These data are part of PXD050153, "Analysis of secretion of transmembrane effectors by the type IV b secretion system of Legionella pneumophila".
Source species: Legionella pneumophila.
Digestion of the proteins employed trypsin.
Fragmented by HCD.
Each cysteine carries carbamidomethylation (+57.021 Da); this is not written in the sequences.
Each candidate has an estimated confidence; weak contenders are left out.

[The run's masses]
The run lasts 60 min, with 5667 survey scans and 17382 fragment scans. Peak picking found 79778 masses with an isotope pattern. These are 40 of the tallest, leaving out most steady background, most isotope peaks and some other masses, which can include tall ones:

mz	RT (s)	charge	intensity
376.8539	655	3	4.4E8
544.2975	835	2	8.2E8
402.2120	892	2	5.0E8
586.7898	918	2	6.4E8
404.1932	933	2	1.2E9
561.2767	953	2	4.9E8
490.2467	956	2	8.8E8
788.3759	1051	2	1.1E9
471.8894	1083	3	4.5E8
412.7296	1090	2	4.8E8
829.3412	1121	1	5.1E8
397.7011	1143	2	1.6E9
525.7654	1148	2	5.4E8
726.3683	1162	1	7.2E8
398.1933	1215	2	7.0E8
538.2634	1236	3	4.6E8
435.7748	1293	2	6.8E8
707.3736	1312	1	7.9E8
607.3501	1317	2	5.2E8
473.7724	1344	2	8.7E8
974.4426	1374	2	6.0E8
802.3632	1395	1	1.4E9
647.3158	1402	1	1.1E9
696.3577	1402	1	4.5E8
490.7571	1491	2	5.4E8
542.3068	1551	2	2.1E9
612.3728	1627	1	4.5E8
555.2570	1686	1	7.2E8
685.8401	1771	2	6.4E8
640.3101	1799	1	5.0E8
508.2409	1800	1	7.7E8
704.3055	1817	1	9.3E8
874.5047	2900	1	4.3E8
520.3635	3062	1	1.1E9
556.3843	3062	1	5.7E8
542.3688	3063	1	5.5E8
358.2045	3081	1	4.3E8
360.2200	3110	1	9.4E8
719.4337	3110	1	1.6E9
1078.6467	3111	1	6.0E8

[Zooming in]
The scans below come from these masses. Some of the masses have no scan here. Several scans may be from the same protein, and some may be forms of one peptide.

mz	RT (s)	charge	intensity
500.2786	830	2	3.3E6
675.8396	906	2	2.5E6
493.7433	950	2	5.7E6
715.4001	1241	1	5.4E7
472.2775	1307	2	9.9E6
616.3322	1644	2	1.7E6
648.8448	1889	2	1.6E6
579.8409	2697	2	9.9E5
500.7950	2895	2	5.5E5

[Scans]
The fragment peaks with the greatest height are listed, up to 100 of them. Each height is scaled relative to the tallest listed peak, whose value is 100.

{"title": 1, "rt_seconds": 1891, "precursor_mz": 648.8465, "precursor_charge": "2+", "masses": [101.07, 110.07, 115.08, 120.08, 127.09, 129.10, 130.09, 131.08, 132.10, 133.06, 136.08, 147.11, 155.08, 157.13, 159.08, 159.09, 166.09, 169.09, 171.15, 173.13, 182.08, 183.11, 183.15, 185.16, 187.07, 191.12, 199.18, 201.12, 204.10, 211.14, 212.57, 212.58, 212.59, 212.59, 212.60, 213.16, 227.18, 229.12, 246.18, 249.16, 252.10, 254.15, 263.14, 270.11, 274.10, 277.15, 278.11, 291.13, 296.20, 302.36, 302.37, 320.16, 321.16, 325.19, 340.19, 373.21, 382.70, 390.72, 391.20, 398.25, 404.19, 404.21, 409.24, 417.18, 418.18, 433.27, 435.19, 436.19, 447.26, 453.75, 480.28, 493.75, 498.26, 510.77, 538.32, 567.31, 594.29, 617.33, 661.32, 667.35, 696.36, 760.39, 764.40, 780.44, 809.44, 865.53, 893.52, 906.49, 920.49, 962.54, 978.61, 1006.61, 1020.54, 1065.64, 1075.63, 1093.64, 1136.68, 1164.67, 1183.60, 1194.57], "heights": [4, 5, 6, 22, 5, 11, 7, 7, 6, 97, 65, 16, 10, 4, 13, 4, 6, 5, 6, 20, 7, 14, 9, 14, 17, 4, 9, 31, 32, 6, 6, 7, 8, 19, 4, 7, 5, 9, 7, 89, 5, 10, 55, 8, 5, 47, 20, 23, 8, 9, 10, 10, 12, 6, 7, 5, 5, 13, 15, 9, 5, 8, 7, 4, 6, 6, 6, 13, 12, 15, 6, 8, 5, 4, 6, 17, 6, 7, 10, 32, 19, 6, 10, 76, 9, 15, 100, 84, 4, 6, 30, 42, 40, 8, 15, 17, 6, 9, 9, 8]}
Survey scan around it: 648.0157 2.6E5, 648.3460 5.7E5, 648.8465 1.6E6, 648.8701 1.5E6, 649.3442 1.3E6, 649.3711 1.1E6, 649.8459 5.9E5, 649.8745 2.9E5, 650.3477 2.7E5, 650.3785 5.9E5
Explained peaks:
- 129.10: y_1-H2O
- 130.09: y_1-NH3
- 136.08: imm(Y)
- 147.11: y_1
- 246.18: y_2
- 249.16: a_2
- 277.15: b_2
- 325.19: internal NPI
- 340.19: internal PIE
- 391.20: b_3
- 409.24: y_3
- 453.75: y_8++
- 480.28: y_4
- 498.26: internal PIESA
- 510.77: y_9++
- 567.31: y_5
- 661.32: internal PIESAY
- 696.36: y_6
- 809.44: y_7
- 906.49: y_8
- 1020.54: y_9
- 1183.60: y_10
Rank 1: IYNPIESAYVK [99%]
Source protein: Efflux pump membrane transporter (JBJ86_00030, A0AAN5PCV6)

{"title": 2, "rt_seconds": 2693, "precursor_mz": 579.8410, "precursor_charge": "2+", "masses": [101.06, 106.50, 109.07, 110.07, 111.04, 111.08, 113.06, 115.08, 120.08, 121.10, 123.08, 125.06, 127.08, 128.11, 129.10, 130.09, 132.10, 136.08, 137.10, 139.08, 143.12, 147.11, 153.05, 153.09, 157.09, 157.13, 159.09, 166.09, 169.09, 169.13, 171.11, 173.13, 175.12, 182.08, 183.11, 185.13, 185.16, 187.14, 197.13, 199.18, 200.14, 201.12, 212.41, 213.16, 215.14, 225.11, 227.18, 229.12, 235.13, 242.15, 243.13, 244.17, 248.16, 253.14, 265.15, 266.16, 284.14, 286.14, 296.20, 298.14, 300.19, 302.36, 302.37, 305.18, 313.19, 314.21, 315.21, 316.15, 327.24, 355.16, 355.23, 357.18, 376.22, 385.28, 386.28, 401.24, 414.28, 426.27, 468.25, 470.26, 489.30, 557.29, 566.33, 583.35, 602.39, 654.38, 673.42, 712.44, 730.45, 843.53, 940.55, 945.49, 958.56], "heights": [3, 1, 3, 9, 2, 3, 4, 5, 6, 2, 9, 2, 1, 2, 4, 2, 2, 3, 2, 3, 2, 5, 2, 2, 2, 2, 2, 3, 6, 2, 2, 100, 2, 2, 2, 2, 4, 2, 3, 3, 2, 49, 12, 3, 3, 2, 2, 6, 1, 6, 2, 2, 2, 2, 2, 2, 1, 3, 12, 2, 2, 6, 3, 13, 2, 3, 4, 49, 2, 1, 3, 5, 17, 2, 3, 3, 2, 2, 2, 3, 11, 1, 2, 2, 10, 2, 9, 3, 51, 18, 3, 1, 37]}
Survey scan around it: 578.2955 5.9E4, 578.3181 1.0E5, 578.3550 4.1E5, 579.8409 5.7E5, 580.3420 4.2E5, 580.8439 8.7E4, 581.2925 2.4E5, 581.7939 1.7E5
Explained peaks:
- 129.10: y_1-H2O
- 130.09: y_1-NH3
- 143.12: internal LG-CO
- 147.11: y_1
- 157.13: internal AL-CO
- 171.11: internal LG
- 173.13: a_2
- 183.11: b_2-H2O
- 185.13: internal AL
- 199.18: internal LL-CO
- 201.12: b_2
- 227.18: internal LL
- 229.12: internal LD
- 242.15: internal LGA
- 248.16: y_2
- 286.14: internal DLG
- 298.14: b_3-H2O
- 305.18: y_3
- 316.15: b_3
- 355.23: internal LGAL
- 357.18: internal DLGA
- 376.22: y_4
- 468.25: b_5-H2O
- 489.30: y_5
- 557.29: b_6
- 602.39: y_6
- 673.42: y_7
- 712.44: y_8-H2O
- 730.45: y_8
- 843.53: y_9
- 940.55: y_10-H2O
- 958.56: y_10
Rank 1: SLDLGALLAGTK [99%]
Source protein: ATP binding protease component ClpA (cl, Q5ZXB4)

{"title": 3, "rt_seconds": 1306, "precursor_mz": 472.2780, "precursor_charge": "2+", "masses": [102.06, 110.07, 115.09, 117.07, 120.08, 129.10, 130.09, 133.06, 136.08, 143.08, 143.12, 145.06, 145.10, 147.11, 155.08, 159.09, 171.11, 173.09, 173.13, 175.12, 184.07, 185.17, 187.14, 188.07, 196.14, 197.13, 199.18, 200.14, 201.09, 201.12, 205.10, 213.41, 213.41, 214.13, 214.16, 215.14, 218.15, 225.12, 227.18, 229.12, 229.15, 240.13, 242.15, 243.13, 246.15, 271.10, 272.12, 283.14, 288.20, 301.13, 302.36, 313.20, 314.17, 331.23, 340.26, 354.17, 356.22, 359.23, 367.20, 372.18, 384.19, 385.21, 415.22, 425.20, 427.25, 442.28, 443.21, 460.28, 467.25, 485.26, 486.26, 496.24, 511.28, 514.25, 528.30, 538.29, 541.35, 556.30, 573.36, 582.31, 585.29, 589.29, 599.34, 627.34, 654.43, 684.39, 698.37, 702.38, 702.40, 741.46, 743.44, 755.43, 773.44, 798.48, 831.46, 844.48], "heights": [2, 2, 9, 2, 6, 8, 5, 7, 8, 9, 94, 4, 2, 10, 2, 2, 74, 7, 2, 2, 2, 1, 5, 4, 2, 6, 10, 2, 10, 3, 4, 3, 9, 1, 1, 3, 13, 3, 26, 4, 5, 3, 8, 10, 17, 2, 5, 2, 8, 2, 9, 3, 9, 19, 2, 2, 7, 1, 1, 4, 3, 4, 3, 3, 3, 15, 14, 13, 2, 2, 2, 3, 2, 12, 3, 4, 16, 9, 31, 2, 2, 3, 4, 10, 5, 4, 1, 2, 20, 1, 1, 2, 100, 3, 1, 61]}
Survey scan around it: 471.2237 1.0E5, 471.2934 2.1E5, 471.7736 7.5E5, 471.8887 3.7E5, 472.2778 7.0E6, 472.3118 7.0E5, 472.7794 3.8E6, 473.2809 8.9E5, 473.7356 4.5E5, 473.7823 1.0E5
Explained peaks:
- 102.06: imm(E)
- 115.09: internal AA-CO
- 129.10: y_1-H2O
- 130.09: y_1-NH3
- 143.08: internal AA
- 143.12: a_2
- 147.11: y_1
- 171.11: b_2
- 173.09: internal AE-CO
- 200.14: y_2-H2O
- 201.09: internal AE
- 201.12: y_2-NH3
- 214.16: a_3
- 215.14: internal EL-CO
- 218.15: y_2
- 225.12: internal EL-H2O
- 242.15: b_3
- 243.13: internal EL
- 272.12: internal AAE
- 314.17: internal AEL
- 331.23: y_3
- 354.17: internal ELE-H2O
- 356.22: internal LEL
- 372.18: internal ELE
- 385.21: internal AAEL
- 427.25: internal LELA
- 443.21: internal AELE
- 460.28: y_4
- 485.26: internal ELEL
- 573.36: y_5
- 684.39: y_6-H2O
- 702.40: y_6
- 755.43: y_7-H2O
- 773.44: y_7
- 844.48: y_8
Rank 1: VAAELELAK [99%]
Source protein: Tol-Pal system protein TolR (tolR, A0A128W0C9)

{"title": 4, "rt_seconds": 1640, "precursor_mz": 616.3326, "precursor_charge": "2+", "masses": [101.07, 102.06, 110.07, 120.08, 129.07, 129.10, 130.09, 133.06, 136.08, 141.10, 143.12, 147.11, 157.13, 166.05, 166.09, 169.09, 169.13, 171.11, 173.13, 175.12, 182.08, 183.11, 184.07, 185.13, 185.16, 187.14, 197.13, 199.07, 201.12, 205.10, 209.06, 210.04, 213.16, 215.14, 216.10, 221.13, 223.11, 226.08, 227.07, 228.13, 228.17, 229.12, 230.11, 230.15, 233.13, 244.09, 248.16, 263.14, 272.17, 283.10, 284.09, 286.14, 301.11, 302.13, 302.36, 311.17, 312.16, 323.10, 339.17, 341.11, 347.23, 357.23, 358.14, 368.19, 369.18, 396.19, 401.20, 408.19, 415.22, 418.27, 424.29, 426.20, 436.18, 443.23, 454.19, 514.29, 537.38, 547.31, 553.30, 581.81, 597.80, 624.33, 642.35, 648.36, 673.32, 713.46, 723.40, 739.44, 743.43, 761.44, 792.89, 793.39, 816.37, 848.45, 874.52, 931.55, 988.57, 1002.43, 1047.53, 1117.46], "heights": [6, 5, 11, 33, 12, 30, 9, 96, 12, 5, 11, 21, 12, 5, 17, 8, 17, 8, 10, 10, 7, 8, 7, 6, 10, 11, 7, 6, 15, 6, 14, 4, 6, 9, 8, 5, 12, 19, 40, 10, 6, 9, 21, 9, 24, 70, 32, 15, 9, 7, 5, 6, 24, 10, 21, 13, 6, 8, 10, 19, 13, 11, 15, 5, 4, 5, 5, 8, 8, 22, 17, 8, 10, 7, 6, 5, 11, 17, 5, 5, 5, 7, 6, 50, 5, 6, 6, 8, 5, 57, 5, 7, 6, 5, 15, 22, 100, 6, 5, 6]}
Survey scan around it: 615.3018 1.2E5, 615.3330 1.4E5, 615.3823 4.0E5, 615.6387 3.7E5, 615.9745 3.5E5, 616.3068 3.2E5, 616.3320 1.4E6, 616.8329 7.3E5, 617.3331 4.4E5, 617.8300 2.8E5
Explained peaks:
- 101.07: imm(Q)
- 102.06: imm(E)
- 129.10: y_1-H2O
- 130.09: y_1-NH3
- 143.12: internal GL-CO
- 147.11: y_1
- 171.11: internal GL
- 173.13: internal VT-CO
- 183.11: internal VT-H2O
- 187.14: internal LT-CO
- 197.13: internal LT-H2O
- 201.12: internal VT
- 215.14: internal LT
- 216.10: a_2
- 226.08: b_2-H2O
- 227.07: b_2-NH3
- 228.13: internal GGL
- 230.15: y_2-H2O
- 244.09: b_2
- 248.16: y_2
- 283.10: b_3-H2O
- 284.09: b_3-NH3
- 301.11: b_3
- 302.13: internal TEA
- 341.11: b_4-NH3
- 347.23: y_3
- 358.14: b_4
- 401.20: internal TEAV
- 415.22: internal LTEA
- 418.27: y_4
- 454.19: b_5-NH3
- 547.31: y_5
- 648.36: y_6
- 743.43: y_7-H2O
- 761.44: y_7
- 874.52: y_8
- 931.55: y_9
- 988.57: y_10
Rank 1: DQGGLLTEAVTK [99%]
Source protein: ATP binding protease component ClpA (cl, Q5ZXB4)

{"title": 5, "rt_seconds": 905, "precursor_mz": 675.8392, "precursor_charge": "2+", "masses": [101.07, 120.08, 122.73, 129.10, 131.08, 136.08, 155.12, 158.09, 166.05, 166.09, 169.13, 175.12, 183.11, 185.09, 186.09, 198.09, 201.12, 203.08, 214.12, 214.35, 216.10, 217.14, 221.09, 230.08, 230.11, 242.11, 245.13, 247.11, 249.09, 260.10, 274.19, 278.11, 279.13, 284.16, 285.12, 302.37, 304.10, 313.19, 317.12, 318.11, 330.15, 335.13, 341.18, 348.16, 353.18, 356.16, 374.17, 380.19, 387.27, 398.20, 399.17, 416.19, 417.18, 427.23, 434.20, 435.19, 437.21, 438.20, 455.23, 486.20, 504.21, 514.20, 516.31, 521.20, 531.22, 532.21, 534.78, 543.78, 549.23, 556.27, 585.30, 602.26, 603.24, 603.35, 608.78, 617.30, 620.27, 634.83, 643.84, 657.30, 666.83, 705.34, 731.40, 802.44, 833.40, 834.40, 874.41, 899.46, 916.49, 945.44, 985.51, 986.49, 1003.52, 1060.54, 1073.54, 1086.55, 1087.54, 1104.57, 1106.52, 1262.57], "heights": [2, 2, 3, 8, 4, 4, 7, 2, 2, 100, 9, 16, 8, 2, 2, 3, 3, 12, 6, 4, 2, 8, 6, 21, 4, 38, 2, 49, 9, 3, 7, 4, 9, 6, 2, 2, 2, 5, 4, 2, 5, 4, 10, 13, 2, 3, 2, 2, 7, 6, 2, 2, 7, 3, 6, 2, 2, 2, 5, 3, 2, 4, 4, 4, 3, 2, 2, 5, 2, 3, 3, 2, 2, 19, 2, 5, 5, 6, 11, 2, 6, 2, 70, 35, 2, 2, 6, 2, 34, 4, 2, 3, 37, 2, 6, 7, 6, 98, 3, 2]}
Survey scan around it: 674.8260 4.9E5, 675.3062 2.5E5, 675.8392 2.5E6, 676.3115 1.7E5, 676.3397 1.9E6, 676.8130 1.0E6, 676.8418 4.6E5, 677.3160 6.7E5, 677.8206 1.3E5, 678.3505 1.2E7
Explained peaks:
- 158.09: y_1-NH3
- 175.12: y_1
- 183.11: b_2-CH4SO
- 186.09: internal NA
- 198.09: internal GAS-H2O
- 216.10: internal GAS
- 247.11: b_2
- 249.09: internal M(ox)T
- 274.19: y_2
- 284.16: b_3-CH4SO
- 330.15: b_3-H2O
- 348.16: b_3
- 374.17: internal TSNA
- 387.27: y_3
- 417.18: b_4-H2O
- 435.19: b_4
- 516.31: y_4
- 531.22: b_5-H2O
- 532.21: b_5-NH3
- 543.78: y_11-H2O++
- 549.23: b_5
- 556.27: b_6-CH4SO
- 602.26: b_6-H2O
- 603.24: b_6-NH3
- 603.35: y_5
- 617.30: y_12-H2O++
- 620.27: b_6
- 643.84: p-CH4SO++
- 666.83: p-H2O++
- 731.40: y_7
- 802.44: y_8
- 899.46: y_9-NH3
- 916.49: y_9
- 985.51: y_10-H2O
- 986.49: y_10-NH3
- 1003.52: y_10
- 1086.55: y_11-H2O
- 1087.54: y_11-NH3
- 1104.57: y_11
Rank 1: VM(ox)TSNAGASELVR [50%]; else VM(ox)TSNAGASEIVR [50%]
Source protein: ATP binding protease component ClpA (cl, Q5ZXB4)

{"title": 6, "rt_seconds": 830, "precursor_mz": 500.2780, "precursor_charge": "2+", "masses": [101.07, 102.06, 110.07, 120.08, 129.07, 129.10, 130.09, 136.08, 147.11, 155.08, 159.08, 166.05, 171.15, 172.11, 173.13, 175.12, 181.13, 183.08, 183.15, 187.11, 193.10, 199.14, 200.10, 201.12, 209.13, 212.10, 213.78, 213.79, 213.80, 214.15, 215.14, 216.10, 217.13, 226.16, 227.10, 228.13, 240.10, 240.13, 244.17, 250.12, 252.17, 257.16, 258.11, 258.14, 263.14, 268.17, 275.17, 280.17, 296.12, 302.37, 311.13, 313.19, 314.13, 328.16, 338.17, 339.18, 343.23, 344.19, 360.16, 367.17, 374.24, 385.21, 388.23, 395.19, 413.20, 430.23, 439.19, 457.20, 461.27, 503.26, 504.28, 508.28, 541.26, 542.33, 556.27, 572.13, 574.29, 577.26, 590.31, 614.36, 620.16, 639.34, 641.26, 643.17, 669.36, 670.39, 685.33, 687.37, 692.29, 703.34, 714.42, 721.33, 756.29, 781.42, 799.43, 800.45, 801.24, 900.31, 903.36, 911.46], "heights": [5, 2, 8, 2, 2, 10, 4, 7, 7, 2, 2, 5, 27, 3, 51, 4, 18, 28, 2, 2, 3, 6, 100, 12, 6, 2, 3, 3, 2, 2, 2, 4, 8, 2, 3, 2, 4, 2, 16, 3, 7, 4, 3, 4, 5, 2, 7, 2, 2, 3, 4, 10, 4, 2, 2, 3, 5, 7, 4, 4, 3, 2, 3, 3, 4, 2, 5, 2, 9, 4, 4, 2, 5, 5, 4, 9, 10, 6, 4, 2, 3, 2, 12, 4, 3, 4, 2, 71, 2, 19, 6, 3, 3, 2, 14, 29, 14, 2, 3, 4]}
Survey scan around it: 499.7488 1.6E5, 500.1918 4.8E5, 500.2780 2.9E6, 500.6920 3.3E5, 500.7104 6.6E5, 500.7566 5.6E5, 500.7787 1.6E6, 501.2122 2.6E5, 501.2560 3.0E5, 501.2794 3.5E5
Explained peaks:
- 101.07: imm(Q)
- 102.06: imm(E)
- 129.10: y_1-H2O
- 130.09: y_1-NH3
- 147.11: y_1
- 172.11: a_2
- 183.08: b_2-NH3
- 200.10: b_2
- 257.16: y_2-H2O
- 258.14: y_2-NH3
- 275.17: y_2
- 296.12: internal PES-H2O
- 313.19: b_3
- 314.13: internal PES
- 344.19: y_6++
- 374.24: y_3
- 413.20: internal PESV
- 461.27: y_4
- 541.26: internal PESVQ
- 590.31: y_5
- 669.36: y_6-H2O
- 687.37: y_6
- 800.45: y_7
Rank 1: AQLPESVQK [99%]
Source protein: Efflux pump membrane transporter (JBJ86_00030, A0AAN5PCV6)

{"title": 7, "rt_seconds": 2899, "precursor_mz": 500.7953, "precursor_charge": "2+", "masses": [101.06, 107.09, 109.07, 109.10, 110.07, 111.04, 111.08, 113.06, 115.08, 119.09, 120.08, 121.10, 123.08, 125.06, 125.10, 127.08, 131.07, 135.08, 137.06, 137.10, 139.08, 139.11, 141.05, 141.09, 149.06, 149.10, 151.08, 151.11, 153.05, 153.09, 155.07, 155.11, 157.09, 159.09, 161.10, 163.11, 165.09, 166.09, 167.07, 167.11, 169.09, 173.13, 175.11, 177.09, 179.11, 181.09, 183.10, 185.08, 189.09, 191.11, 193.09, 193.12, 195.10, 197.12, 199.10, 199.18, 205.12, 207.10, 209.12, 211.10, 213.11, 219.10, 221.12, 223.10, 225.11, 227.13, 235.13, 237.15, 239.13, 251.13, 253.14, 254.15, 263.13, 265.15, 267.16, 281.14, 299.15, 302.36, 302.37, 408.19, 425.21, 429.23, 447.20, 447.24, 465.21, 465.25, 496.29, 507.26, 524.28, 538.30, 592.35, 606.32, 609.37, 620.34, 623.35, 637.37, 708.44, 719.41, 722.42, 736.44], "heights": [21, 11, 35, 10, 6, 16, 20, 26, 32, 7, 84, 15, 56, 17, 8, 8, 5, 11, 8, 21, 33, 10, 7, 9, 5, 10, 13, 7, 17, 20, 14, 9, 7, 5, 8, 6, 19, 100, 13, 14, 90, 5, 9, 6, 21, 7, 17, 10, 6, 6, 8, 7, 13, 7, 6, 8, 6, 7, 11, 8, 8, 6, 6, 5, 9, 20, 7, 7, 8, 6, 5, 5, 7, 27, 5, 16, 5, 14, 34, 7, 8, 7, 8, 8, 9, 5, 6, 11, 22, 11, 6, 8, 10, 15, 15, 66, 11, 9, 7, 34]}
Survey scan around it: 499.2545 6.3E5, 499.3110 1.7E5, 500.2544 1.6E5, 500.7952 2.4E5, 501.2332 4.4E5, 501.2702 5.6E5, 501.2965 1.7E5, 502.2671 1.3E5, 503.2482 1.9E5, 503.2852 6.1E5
Explained peaks:
- 120.08: imm(F)
- 166.09: y_1
- 254.15: internal PGV
- 265.15: y_2
- 425.21: internal PGVGN
- 524.28: internal PGVGNV
- 538.30: b_6
- 609.37: a_7
- 620.34: b_7-NH3
- 637.37: b_7
- 708.44: a_8
- 719.41: b_8-NH3
- 736.44: b_8
Rank 1: LPGVGNVVVF [60%]
Source protein: Efflux pump membrane transporter (JBJ86_00030, A0AAN5PCV6), if the peptide is right

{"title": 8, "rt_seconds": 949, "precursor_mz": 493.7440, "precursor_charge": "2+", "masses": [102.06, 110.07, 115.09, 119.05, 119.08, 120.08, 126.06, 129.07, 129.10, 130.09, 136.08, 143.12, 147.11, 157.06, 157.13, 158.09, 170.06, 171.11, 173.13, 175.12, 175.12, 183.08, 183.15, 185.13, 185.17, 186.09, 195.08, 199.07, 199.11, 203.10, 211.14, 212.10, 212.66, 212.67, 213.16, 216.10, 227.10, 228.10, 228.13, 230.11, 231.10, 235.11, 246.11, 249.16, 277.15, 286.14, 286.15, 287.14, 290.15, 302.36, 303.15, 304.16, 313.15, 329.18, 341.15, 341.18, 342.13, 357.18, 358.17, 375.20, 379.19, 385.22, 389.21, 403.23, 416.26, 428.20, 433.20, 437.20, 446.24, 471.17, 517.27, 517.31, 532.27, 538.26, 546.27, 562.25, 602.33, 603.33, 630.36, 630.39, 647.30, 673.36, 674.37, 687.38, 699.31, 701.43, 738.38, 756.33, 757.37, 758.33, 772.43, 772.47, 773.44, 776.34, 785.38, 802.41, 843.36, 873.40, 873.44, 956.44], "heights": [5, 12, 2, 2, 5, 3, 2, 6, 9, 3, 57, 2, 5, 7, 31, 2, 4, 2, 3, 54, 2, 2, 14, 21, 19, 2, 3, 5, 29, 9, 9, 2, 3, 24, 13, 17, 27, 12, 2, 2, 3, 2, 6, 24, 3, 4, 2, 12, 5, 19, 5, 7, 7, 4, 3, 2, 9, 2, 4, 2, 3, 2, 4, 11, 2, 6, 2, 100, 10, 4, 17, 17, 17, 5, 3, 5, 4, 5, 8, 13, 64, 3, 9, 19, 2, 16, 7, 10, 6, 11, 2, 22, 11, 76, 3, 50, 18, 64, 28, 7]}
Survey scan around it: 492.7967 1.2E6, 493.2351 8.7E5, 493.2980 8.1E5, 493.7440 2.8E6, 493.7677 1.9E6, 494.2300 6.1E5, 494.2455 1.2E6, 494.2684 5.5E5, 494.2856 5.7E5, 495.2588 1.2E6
Explained peaks:
- 102.06: imm(E)
- 158.09: y_1-NH3
- 175.12: y_1
- 183.15: a_2
- 211.14: b_2
- 290.15: y_2
- 342.13: internal PED
- 385.22: y_3-H2O
- 403.23: y_3
- 428.20: y_7-H2O++
- 437.20: y_7++
- 471.17: internal PEDE
- 532.27: y_4
- 647.30: y_5
- 758.33: y_6-H2O
- 776.34: y_6
- 873.40: y_7
Rank 1: IPEDELDR [99%]
Source protein: ATP binding protease component ClpA (cl, Q5ZXB4)
Probably mixed in: IADGLAAAER/2 at m/z 493.77, with b_2 185.13, y_2 304.16, b_4 357.18, y_3 375.20, y_4 446.24, y_5 517.27, y_6 630.36, y_7 687.38, y_8 802.41, y_9 873.44

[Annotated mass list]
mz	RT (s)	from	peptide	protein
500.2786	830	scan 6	AQLPESVQK	Efflux pump membrane transporter (A0AAN5PCV6)
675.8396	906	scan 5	VM(ox)TSNAGASELVR (I or L uncertain)	ATP binding protease component ClpA (Q5ZXB4)
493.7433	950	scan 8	IPEDELDR	ATP binding protease component ClpA (Q5ZXB4)
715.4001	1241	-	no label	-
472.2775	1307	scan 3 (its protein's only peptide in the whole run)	VAAELELAK	tolR (rests on one peptide)
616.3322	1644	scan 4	DQGGLLTEAVTK	ATP binding protease component ClpA (Q5ZXB4)
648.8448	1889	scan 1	IYNPIESAYVK	Efflux pump membrane transporter (A0AAN5PCV6)
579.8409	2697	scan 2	SLDLGALLAGTK	ATP binding protease component ClpA (Q5ZXB4)
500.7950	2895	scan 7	LPGVGNVVVF (uncertain)	Efflux pump membrane transporter (A0AAN5PCV6), if the peptide is right

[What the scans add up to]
- Scans 1 and 6: 2 peptides of Efflux pump membrane transporter (JBJ86_00030, A0AAN5PCV6). These scans cover residues 117-125 and 528-538 of its 1050 residues. Scan 7 may belong here too.
- Scans 2, 4, 5 and 8: 4 peptides of ATP binding protease component ClpA (cl, Q5ZXB4). These scans cover residues 71-78, 252-263, 549-560 and 607-619 of its 757 residues.